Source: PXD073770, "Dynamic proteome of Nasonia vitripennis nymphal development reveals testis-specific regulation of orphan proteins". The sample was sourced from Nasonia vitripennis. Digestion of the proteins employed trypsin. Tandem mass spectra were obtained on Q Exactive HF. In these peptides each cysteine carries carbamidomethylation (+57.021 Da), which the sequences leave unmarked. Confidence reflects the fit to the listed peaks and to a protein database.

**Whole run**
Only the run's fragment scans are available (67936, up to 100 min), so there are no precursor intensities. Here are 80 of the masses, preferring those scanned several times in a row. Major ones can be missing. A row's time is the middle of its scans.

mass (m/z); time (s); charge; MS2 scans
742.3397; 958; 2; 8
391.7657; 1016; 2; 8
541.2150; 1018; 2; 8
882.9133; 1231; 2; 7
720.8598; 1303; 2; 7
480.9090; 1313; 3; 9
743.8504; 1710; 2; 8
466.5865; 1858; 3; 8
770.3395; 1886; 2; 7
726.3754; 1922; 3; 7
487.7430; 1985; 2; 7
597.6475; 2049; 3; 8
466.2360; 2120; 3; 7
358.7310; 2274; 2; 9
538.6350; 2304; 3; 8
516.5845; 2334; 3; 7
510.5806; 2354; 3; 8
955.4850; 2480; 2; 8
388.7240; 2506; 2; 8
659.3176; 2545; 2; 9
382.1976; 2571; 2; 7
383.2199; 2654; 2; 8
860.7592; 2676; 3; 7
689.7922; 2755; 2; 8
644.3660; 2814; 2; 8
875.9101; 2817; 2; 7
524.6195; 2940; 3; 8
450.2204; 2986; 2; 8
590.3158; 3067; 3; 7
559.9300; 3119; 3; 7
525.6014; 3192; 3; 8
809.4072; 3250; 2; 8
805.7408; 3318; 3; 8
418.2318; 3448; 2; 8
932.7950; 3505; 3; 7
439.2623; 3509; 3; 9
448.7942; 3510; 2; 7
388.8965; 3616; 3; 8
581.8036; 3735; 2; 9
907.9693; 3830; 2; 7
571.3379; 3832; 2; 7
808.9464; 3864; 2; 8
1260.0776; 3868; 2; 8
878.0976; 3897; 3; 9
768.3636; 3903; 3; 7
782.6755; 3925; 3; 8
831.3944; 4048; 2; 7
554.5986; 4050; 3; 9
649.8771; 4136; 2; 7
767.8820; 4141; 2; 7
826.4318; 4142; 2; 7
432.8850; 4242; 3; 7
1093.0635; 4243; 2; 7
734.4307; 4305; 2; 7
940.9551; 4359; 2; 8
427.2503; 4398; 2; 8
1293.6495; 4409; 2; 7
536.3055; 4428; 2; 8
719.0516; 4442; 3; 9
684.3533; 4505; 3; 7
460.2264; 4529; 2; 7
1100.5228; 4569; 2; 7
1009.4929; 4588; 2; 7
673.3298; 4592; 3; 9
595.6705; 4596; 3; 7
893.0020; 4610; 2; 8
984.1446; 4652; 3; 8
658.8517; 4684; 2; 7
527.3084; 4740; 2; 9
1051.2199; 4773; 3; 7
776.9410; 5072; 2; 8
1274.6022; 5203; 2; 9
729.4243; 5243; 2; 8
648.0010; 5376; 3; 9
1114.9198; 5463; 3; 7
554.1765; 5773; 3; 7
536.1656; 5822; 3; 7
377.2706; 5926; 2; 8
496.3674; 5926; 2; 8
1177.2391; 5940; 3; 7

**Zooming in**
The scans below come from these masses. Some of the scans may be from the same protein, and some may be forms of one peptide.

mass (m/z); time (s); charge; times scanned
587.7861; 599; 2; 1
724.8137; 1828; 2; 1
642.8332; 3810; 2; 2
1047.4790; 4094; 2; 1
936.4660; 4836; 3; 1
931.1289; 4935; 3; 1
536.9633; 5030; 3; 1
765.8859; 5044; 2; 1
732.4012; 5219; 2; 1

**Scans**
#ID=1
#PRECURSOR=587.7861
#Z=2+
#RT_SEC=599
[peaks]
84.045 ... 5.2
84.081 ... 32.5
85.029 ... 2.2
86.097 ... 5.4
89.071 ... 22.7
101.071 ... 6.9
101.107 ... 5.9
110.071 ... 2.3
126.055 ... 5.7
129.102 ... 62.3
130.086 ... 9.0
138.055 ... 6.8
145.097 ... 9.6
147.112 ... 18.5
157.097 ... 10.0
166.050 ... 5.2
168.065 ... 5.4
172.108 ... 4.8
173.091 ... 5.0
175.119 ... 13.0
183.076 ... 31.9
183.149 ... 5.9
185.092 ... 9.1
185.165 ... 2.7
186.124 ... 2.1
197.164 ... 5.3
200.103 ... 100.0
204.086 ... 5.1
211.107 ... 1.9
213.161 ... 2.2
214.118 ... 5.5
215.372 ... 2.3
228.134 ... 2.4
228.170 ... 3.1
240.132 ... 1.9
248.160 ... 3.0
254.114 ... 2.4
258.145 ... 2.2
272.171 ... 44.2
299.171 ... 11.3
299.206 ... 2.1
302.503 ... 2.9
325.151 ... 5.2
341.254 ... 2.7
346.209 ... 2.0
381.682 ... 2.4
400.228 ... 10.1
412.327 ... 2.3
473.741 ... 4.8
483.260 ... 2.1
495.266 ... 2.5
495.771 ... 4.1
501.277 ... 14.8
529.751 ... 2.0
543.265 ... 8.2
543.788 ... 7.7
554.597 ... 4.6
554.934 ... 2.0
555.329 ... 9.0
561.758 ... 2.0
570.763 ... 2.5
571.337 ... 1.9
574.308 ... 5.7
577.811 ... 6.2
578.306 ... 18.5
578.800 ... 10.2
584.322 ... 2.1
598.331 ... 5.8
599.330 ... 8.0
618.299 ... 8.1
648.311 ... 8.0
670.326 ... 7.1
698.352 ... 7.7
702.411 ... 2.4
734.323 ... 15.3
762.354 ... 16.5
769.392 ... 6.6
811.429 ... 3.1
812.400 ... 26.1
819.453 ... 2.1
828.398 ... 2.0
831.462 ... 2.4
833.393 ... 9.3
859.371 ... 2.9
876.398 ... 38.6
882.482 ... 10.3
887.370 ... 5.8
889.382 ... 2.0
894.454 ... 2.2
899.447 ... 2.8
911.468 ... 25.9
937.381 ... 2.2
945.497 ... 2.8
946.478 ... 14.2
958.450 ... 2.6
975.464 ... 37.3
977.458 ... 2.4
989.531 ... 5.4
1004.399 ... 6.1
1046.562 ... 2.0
Top hit: AQVNNM(ox)TQPR - 99%
Fragment assignments: 200.10 = b2 | 272.17 = y2 | 876.40 = y7 | 975.46 = y8 | 183.08 = b2-NH3 | 812.40 = y7-CH4SO | 911.47 = y8-CH4SO | 762.35 = y6 | 501.28 = y4 | 175.12 = y1 | 299.17 = b3 | 400.23 = y3 | 543.27 = y9-H2O 2+ | 648.31 = y5 | 698.35 = y6-CH4SO | 101.07 = imm. Q | 84.05 = imm. Q-NH3 | 172.11 = a2 | 859.37 = y7-NH3 | 381.68 = y6 2+

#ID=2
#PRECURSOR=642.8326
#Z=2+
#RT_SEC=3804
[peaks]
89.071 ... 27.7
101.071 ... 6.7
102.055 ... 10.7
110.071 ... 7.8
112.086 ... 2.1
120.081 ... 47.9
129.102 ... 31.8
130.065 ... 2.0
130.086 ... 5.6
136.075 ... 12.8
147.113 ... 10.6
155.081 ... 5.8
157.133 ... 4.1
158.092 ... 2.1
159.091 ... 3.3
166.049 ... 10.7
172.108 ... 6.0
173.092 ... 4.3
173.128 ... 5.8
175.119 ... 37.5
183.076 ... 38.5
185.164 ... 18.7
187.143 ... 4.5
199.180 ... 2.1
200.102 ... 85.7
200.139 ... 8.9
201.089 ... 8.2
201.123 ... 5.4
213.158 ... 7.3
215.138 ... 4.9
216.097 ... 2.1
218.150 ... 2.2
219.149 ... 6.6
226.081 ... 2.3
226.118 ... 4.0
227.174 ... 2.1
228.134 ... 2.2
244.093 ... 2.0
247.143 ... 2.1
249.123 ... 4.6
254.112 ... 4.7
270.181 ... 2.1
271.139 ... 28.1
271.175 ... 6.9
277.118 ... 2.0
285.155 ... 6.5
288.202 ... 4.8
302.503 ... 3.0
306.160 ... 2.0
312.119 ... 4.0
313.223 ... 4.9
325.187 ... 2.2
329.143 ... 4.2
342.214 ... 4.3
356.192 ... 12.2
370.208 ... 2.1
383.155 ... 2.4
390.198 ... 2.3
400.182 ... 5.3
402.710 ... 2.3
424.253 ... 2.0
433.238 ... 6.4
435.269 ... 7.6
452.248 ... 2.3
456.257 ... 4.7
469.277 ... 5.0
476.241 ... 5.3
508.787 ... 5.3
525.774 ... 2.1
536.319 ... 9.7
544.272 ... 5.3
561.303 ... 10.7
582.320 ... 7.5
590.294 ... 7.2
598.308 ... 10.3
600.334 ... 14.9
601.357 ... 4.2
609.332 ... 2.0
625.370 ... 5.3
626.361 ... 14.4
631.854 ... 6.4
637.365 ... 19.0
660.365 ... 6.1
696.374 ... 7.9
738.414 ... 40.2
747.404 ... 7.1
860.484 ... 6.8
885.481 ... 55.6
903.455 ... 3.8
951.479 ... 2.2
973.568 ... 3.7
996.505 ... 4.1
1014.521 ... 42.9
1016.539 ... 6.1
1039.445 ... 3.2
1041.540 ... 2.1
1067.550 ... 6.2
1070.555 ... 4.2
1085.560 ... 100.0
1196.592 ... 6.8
Top hit: AQAEFTTTFLR - 99%
Fragment assignments: 1085.56 = y9 | 200.10 = b2 | 885.48 = y7 | 120.08 = imm. F | 1014.52 = y8 | 738.41 = y6 | 183.08 = b2-NH3 | 175.12 = y1 | 271.14 = b3 | 637.37 = y5 | 102.06 = imm. E | 598.31 = y10-H2O 2+ | 536.32 = y4 | 435.27 = y3 | 271.18 = y2-NH3 | 1196.59 = y10-NH3 | 101.07 = imm. Q | 1067.55 = y9-H2O | 172.11 = a2 | 400.18 = b4 | 288.20 = y2 | 254.11 = b3-NH3 | 249.12 = int(FT) | 329.14 = int(QAE) | 996.51 = y8-H2O | 383.16 = b4-NH3 | 158.09 = y1-NH3 | 112.09 = imm. R-NH3 | 277.12 = int(EF)

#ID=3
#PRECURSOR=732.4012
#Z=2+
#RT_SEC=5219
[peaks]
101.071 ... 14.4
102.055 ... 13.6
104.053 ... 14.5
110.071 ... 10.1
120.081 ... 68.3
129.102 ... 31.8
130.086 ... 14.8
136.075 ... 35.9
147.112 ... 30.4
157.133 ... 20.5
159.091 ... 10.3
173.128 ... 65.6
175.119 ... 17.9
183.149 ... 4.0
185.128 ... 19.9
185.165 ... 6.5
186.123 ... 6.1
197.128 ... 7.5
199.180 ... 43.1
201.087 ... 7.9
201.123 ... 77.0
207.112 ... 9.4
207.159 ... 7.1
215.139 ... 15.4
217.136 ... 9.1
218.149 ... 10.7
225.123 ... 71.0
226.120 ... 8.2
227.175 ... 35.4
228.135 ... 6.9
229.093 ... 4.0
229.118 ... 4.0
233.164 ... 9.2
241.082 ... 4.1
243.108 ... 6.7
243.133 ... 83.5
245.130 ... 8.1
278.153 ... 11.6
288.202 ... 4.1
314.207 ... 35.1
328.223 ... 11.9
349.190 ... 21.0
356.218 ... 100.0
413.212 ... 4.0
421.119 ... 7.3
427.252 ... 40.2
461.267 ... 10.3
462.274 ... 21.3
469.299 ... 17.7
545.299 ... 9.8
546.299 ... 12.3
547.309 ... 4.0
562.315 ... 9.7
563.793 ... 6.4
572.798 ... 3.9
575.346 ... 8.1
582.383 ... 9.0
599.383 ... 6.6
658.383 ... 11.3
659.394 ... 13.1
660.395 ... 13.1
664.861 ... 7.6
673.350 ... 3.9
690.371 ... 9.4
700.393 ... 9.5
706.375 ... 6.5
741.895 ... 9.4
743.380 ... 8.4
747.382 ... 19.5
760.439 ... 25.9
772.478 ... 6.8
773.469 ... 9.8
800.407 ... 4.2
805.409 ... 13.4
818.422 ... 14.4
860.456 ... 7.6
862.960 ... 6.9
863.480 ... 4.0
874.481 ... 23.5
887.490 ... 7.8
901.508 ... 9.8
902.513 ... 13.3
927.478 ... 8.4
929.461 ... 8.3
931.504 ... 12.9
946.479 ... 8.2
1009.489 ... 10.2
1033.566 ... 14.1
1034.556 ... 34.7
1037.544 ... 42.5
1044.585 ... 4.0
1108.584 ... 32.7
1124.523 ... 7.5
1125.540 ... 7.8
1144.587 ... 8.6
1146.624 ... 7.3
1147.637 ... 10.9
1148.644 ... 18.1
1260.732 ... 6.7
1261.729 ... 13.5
Top hit: (ac)-SILAYNGGAIIAMK - 99%
Fragment assignments: 356.22 = b3 | 243.13 = b2 | 225.12 = b2-H2O | 1037.54 = y10 | 427.25 = b4 | 136.08 = imm. Y | 1108.58 = y11 | 129.10 = y1-H2O | 147.11 = y1 | 760.44 = y8 | 874.48 = y9 | 462.27 = y4 | 349.19 = y3 | 215.14 = a2 | 130.09 = y1-NH3 | 104.05 = imm. M | 102.06 = a1 | 328.22 = a3 | 278.15 = y2 | 229.09 = int(NGG)

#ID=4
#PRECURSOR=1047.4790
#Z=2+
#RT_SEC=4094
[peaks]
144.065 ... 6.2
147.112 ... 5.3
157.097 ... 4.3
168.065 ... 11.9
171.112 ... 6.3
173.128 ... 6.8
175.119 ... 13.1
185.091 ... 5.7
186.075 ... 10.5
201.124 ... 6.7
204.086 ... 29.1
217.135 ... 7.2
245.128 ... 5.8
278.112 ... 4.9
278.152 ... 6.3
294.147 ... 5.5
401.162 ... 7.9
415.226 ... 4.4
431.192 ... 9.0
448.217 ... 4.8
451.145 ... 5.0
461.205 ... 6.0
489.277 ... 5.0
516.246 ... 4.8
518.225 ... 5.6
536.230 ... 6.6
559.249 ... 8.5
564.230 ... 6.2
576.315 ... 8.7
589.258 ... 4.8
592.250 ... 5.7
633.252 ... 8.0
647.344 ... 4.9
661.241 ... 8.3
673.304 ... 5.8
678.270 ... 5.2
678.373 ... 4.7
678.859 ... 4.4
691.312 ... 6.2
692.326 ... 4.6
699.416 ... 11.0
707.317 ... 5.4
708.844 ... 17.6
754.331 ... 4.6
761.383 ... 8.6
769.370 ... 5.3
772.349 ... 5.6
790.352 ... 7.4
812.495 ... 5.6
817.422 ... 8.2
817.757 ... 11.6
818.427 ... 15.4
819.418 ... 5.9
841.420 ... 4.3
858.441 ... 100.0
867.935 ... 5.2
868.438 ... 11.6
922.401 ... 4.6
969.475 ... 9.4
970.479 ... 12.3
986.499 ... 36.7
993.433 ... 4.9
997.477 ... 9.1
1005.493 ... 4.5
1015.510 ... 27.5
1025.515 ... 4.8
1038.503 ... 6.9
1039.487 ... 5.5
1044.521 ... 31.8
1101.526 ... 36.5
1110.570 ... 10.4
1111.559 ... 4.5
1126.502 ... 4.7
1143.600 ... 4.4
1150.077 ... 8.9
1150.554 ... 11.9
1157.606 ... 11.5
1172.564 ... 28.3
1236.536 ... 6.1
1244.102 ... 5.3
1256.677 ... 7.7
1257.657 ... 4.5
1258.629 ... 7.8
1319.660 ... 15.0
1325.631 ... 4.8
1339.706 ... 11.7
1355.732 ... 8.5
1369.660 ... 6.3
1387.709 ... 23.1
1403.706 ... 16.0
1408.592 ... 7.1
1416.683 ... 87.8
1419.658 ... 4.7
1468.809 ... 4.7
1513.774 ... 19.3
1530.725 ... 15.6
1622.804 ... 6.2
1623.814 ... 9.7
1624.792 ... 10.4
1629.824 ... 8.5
Top hit: GIDDYNPFADQPGGASSQVR - 99%
Fragment assignments: 858.44 = y9 | 1416.68 = y14 | 986.50 = y10 | 1101.53 = y11 | 1172.56 = y12 | 708.84 = y14 2+ | 1530.73 = y15 | 175.12 = y1 | 969.48 = y10-NH3 | 431.19 = int(PFAD) | 576.32 = y5 | 761.38 = y8 | 559.25 = int(PFADQ) | 661.24 = b6-NH3 | 401.16 = b4 | 217.14 = int(PF-CO) | 536.23 = a5 | 171.11 = b2 | 564.23 = b5 | 245.13 = int(PF) | 678.27 = b6 | 489.28 = y4 | 278.11 = int(YN) | 993.43 = b9 | 647.34 = y6 | 922.40 = b8 | 841.42 = y9-NH3
Likely interfering peptide: MLDTMVPAKDIEDVEIM(ox)K (2+, m/z 1047.51): 147.11 = y1 | 294.15 = y2 | 461.21 = b4 | 592.25 = b5 | 691.31 = b6 | 1403.71 = y12

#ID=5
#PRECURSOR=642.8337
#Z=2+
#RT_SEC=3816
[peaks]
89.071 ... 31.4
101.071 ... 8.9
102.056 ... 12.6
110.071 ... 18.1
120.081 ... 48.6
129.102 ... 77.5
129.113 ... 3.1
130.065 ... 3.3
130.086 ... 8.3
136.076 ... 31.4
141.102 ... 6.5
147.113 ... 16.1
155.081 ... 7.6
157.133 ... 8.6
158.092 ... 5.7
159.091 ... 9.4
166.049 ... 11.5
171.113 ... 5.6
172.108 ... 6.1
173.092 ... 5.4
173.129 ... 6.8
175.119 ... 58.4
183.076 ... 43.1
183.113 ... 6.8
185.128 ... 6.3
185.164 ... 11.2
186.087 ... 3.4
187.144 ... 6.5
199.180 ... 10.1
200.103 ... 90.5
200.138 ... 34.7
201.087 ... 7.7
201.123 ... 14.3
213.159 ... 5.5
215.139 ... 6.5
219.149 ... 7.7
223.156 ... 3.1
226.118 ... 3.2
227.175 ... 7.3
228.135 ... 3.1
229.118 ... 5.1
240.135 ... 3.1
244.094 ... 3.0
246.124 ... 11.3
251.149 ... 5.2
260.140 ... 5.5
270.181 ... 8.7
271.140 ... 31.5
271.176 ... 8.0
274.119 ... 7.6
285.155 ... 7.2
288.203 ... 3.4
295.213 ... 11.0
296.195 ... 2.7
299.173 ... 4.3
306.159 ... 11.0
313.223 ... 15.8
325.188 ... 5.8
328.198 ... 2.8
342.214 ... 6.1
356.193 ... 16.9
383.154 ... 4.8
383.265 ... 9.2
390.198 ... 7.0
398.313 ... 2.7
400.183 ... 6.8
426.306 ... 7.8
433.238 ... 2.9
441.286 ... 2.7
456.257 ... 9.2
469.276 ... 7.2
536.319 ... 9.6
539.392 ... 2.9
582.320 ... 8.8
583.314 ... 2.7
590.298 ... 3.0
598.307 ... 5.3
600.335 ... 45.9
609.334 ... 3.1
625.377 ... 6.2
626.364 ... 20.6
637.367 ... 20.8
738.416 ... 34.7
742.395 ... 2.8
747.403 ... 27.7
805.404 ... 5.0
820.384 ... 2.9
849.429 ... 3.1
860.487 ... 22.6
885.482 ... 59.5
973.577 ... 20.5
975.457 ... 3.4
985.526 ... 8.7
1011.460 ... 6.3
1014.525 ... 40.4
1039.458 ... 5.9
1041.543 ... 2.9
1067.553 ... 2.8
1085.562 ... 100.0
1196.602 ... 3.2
Same precursor as scan 2 and at about the same time. Recurring here: scan 2's y1, y2, y4, y5, y6, y7, y8 and y9.
Top hit: AQAEFTTTFLR - 99%
Fragment assignments: 1085.56 = y9 | 200.10 = b2 | 885.48 = y7 | 175.12 = y1 | 120.08 = imm. F | 183.08 = b2-NH3 | 1014.53 = y8 | 738.42 = y6 | 271.14 = b3 | 637.37 = y5 | 102.06 = imm. E | 536.32 = y4 | 101.07 = imm. Q | 271.18 = y2-NH3 | 201.09 = int(AE) | 400.18 = b4 | 172.11 = a2 | 158.09 = y1-NH3 | 173.09 = int(AE-CO) | 598.31 = y10-H2O 2+ | 383.15 = b4-NH3 | 288.20 = y2 | 1196.60 = y10-NH3 | 129.11 = imm. R | 1067.55 = y9-H2O

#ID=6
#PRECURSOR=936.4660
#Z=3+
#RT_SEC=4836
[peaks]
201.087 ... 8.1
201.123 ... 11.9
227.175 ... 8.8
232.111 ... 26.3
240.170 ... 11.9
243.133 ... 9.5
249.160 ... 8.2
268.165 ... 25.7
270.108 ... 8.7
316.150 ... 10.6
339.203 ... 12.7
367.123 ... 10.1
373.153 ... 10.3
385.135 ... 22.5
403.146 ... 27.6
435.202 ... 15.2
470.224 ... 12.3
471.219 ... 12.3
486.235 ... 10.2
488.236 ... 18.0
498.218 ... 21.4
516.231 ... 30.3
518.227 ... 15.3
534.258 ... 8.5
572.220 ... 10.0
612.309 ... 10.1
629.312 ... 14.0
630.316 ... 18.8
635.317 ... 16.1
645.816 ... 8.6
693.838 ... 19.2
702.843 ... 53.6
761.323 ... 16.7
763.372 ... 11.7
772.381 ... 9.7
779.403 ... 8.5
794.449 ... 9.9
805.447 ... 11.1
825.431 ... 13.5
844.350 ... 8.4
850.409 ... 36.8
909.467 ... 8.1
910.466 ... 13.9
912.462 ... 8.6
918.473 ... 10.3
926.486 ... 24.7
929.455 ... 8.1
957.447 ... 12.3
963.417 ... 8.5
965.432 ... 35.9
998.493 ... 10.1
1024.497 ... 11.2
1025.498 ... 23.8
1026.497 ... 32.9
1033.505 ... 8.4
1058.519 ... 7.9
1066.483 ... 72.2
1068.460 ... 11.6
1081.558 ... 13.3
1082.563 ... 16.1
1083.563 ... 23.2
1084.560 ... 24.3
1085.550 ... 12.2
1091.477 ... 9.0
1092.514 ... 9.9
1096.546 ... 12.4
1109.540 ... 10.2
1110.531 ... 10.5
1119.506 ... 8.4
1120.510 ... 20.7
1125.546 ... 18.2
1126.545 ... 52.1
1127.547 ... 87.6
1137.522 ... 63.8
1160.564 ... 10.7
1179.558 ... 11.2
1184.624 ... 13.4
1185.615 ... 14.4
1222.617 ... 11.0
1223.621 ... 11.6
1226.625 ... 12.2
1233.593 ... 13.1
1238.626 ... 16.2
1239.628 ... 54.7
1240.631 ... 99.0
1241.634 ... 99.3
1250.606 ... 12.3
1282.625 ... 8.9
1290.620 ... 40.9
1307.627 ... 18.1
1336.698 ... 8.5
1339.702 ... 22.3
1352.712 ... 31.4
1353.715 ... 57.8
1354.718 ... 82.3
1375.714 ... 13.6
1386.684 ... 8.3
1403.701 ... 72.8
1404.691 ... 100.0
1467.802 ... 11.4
Top hit: IYEM(ox)GPHLYLGLPGLATDSQTVMER - 99%
Fragment assignments: 1404.69 = y13 | 1403.70 = b12 | 1066.48 = y9 | 1137.52 = y10 | 702.84 = y13 2+ | 1290.62 = b11 | 850.41 = y7 | 965.43 = y8 | 268.17 = int(GLP) | 1339.70 = b12-CH4SO | 1120.51 = b9 | 693.84 = y13-H2O 2+ | 1307.63 = y12 | 635.32 = y5 | 435.20 = y3 | 1375.71 = a12 | 1233.59 = b10 | 339.20 = int(PGLA) | 1250.61 = y11 | 470.22 = b8-H2O 2+ | 957.45 = b8 | 1226.63 = b11-CH4SO | 763.37 = y6 | 1092.51 = a9 | 645.82 = b11 2+ | 1119.51 = y10-H2O | 249.16 = a2 | 929.46 = a8

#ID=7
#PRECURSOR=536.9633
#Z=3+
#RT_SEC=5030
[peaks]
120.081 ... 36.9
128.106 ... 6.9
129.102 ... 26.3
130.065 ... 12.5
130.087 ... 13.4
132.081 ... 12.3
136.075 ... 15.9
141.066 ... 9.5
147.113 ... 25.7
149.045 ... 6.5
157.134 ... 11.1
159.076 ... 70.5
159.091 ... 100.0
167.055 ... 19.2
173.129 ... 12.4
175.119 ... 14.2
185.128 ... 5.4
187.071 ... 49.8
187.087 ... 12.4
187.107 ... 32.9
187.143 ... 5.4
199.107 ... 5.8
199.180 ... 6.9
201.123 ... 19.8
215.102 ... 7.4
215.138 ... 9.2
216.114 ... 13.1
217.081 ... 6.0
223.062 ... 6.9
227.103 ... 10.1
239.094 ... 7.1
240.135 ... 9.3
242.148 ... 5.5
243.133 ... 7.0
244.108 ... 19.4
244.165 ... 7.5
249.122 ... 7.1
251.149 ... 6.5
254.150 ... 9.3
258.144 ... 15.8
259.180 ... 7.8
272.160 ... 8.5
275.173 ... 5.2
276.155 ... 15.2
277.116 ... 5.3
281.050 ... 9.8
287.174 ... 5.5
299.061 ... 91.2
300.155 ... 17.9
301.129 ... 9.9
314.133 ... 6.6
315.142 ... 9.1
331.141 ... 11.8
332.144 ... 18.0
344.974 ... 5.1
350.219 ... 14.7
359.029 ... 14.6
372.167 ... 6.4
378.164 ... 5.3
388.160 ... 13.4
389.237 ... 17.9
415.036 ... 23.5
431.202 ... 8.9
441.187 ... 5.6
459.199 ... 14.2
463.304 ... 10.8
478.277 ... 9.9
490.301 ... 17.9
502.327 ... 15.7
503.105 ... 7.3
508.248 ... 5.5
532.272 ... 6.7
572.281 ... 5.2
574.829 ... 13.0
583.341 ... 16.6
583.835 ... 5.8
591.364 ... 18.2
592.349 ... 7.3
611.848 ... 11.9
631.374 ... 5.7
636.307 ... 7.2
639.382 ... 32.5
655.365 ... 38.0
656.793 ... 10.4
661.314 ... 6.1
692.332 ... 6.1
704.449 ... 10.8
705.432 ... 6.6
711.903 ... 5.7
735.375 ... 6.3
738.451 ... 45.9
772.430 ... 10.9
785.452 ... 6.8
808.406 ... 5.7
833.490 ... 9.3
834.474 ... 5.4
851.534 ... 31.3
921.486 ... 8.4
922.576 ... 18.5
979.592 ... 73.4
Top hit: DAISGWGAIVHIIEK - 99%
Fragment assignments: 159.09 = imm. W | 979.59 = y9 | 159.08 = a2 | 187.07 = b2 | 738.45 = y6 | 655.37 = y12 2+ | 639.38 = y5 | 851.53 = y7 | 129.10 = y1-H2O | 147.11 = y1 | 201.12 = int(IS) | 244.11 = int(GW) | 922.58 = y8 | 300.16 = b3 | 389.24 = y3 | 490.30 = y9 2+ | 583.34 = y10 2+ | 258.14 = y2-H2O | 502.33 = y4 | 276.16 = y2 | 350.22 = int(IVH) | 388.16 = int(SGWG) | 130.09 = y1-NH3 | 216.11 = int(GW-CO) | 574.83 = y10-NH3 2+ | 173.13 = int(IS-CO) | 611.85 = y11 2+ | 331.14 = int(SGW) | 157.13 = int(AI-CO) | 463.30 = int(IVHI) | 301.13 = int(GWG) | 215.14 = int(IE-CO) | 315.14 = int(WGA) | 272.16 = a3 | 243.13 = int(IE) | 251.15 = int(HI) | 372.17 = int(GWGA) | 711.90 = y13 2+ | 242.15 = int(GAI) | 185.13 = int(AI)

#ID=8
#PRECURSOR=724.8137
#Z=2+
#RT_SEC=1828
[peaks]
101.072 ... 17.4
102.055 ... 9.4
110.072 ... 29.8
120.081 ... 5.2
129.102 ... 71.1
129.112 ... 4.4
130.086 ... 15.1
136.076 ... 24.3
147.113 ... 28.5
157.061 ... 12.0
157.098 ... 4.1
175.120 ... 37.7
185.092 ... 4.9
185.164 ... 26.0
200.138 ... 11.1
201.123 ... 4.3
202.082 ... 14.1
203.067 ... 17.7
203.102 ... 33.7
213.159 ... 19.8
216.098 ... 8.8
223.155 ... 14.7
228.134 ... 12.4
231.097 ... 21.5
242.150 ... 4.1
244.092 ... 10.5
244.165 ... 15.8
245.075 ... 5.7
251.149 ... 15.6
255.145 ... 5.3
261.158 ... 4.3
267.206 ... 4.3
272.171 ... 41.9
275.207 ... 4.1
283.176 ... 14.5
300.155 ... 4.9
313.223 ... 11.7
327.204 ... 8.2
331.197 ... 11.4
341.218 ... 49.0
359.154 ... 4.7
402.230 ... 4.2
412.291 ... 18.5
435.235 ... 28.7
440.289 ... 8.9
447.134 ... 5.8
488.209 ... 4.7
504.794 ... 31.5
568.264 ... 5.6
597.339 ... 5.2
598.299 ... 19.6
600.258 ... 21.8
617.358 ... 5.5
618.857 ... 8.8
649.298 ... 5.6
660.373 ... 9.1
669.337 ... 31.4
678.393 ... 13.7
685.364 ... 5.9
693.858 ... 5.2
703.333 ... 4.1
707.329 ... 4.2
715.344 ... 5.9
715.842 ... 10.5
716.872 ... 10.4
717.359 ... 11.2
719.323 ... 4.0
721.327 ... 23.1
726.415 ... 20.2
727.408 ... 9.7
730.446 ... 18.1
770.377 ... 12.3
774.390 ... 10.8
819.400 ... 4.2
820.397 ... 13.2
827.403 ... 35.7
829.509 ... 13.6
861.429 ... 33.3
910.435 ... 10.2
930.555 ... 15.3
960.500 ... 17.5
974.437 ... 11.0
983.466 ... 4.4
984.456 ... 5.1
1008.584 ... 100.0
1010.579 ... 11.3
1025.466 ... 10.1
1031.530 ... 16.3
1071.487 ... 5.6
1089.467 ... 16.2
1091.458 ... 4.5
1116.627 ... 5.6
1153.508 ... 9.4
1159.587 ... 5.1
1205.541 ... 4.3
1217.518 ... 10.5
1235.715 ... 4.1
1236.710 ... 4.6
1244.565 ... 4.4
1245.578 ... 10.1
Top hit: TEQDM(ox)GTAYYPR isolated at M+1 - 99%
Fragment assignments: 272.17 = y2 | 175.12 = y1 | 827.40 = y7 | 203.10 = a2 | 669.34 = y5 | 435.24 = y3 | 136.08 = imm. Y | 600.26 = y10-H2O 2+ | 231.10 = b2 | 598.30 = y4 | 101.07 = imm. Q | 1089.47 = y9 | 770.38 = y6 | 974.44 = y8 | 1217.52 = y10 | 910.44 = y8-CH4SO | 1025.47 = y9-CH4SO | 102.06 = imm. E | 255.15 = y2-NH3 | 359.15 = b3 | 129.11 = imm. R

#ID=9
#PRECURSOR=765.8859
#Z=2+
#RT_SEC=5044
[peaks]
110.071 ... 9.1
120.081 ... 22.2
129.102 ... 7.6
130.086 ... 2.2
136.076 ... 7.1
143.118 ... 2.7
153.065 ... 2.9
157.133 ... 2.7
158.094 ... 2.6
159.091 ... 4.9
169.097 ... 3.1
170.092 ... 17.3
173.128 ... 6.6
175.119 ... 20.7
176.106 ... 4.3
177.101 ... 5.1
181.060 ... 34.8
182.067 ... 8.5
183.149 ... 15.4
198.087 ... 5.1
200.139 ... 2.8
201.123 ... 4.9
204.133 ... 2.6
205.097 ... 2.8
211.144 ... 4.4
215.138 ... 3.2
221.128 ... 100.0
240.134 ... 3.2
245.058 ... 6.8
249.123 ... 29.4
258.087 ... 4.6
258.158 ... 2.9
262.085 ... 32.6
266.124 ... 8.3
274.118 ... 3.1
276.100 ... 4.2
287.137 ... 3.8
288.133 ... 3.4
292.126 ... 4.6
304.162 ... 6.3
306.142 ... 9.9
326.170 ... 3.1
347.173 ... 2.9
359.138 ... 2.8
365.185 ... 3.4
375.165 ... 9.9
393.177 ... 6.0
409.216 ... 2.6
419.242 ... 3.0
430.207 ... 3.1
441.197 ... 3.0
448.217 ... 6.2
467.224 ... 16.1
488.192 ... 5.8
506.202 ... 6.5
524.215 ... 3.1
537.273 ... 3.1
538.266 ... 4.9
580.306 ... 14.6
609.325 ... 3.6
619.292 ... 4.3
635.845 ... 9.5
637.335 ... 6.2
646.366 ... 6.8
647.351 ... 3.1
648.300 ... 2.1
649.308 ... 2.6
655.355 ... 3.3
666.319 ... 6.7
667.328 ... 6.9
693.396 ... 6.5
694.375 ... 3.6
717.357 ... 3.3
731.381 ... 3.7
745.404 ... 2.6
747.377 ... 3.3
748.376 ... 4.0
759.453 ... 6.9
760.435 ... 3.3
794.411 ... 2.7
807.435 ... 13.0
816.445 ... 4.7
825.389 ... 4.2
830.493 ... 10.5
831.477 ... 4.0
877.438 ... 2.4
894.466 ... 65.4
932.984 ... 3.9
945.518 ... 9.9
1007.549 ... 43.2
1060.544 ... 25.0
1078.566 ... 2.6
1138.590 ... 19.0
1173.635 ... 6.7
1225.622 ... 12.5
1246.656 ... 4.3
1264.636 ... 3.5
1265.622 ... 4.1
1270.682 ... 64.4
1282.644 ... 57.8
Top hit: TFGSMISNLLYER - 99%
Fragment assignments: 221.13 = a2 | 894.47 = y7 | 1282.64 = y11 | 1007.55 = y8 | 249.12 = b2 | 120.08 = imm. F | 175.12 = y1 | 1138.59 = y9 | 467.22 = y3 | 580.31 = y4 | 807.44 = y6 | 1225.62 = y10 | 375.17 = b4-H2O | 306.14 = b3 | 136.08 = imm. Y | 173.13 = int(IS-CO) | 693.40 = y5 | 506.20 = b5-H2O | 304.16 = y2 | 393.18 = b4 | 177.10 = int(FG-CO) | 201.12 = int(IS) | 292.13 = int(FGS) | 619.29 = b6-H2O | 276.10 = int(GSM) | 1265.62 = y11-NH3 | 287.14 = y2-NH3 | 1264.64 = y11-H2O | 288.13 = b3-H2O | 524.22 = b5 | 274.12 = int(FGS-H2O) | 205.10 = int(FG) | 158.09 = y1-NH3 | 877.44 = y7-NH3

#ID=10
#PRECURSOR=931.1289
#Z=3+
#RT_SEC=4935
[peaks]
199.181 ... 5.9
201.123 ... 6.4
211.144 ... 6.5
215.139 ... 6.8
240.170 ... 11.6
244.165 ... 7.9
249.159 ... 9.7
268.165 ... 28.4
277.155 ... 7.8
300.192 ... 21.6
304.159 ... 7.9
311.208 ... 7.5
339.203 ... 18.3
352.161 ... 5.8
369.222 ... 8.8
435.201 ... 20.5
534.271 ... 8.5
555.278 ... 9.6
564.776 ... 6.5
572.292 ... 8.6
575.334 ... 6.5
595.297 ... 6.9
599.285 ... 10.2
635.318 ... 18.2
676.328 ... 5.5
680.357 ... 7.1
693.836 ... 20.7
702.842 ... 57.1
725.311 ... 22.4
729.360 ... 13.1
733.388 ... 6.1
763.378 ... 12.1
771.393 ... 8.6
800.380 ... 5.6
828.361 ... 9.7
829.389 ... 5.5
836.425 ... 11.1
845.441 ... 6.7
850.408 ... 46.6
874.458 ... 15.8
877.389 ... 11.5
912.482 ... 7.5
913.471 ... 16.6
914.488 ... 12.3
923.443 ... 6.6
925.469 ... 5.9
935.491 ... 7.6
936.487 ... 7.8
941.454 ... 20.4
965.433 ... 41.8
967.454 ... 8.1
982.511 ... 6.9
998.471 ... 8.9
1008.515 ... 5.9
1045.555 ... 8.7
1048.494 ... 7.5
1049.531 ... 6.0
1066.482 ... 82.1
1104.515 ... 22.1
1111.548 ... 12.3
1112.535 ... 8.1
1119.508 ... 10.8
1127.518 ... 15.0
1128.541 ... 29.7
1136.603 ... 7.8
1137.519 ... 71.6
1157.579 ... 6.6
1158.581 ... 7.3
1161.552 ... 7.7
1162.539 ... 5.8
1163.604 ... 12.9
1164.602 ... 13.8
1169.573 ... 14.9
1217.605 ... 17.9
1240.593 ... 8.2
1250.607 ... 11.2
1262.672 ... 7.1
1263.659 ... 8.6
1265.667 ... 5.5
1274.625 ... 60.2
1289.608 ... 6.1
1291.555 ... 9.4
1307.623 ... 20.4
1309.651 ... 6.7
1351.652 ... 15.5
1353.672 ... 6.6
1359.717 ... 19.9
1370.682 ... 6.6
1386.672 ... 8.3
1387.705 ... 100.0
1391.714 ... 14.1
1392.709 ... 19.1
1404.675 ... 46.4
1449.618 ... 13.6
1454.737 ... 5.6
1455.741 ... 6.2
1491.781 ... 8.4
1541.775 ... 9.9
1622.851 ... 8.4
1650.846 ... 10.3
Compared with scan 6, this peptide measures about 16.01 Da lighter. Recurring here: that scan's y7, y8, y9, y10, y11, y12, y13 and y13 2+. Shifted by that mass: that scan's b8 to 941.45, b9 to 1104.52, b10 to 1217.61, b11 to 1274.63, b12 to 1387.71.
Top hit: IYEMGPHLYLGLPGLATDSQTVMER - 99%
Fragment assignments: 1387.71 = b12 | 1066.48 = y9 | 1137.52 = y10 | 1274.63 = b11 | 702.84 = y13 2+ | 850.41 = y7 | 1404.68 = y13 | 965.43 = y8 | 268.17 = int(GLP) | 1104.52 = b9 | 693.84 = y13-H2O 2+ | 435.20 = y3 | 941.45 = b8 | 1307.62 = y12 | 1359.72 = a12 | 339.20 = int(PGLA) | 635.32 = y5 | 1217.61 = b10 | 763.38 = y6 | 1250.61 = y11 | 1119.51 = y10-H2O | 1541.78 = b14 | 249.16 = a2 | 555.28 = int(PGLATD) | 771.39 = b14 2+ | 534.27 = y4 | 1386.67 = y13-H2O | 304.16 = y2 | 277.16 = b2 | 982.51 = y18 2+ | 923.44 = b8-H2O | 211.14 = int(LP) | 201.12 = int(TV) | 1289.61 = y12-H2O
Likely interfering peptide: GNPTVEVDLVTENGLFR (2+, m/z 930.47): 836.43 = y7 | 935.49 = y8 | 1163.60 = y10 | 1262.67 = y11 | 1391.71 = y12

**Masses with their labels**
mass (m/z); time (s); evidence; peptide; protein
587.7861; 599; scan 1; AQVNNM(ox)TQPR; Secretory carrier-associated membrane protein (A0A7M7QBN5)
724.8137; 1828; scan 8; TEQDM(ox)GTAYYPR isolated at M+1; Secretory carrier-associated membrane protein (A0A7M7QBN5)
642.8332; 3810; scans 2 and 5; AQAEFTTTFLR; Secretory carrier-associated membrane protein (A0A7M7QBN5)
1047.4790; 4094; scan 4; GIDDYNPFADQPGGASSQVR; Secretory carrier-associated membrane protein (A0A7M7QBN5)
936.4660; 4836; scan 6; IYEM(ox)GPHLYLGLPGLATDSQTVMER; Proteasome subunit beta (A0A7M7G0S6)
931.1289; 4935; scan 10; IYEMGPHLYLGLPGLATDSQTVMER; Proteasome subunit beta (A0A7M7G0S6)
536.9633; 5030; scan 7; DAISGWGAIVHIIEK; Proteasome subunit beta (A0A7M7G0S6)
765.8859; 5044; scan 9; TFGSMISNLLYER; Proteasome subunit beta (A0A7M7G0S6)
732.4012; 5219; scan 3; (ac)-SILAYNGGAIIAMK; Proteasome subunit beta (A0A7M7G0S6)

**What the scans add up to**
- Scans 1, 2, 4, 5 and 8: 4 peptides of Secretory carrier-associated membrane protein (A0A7M7QBN5). These scans cover residues 34-53, 116-127, 312-322 and 340-349 of its 350 residues.
- Scans 3, 6, 7, 9 and 10: 4 peptides of Proteasome subunit beta (100116439, A0A7M7G0S6). These scans cover residues 2-15, 42-66, 86-98 and 178-192 of its 205 residues.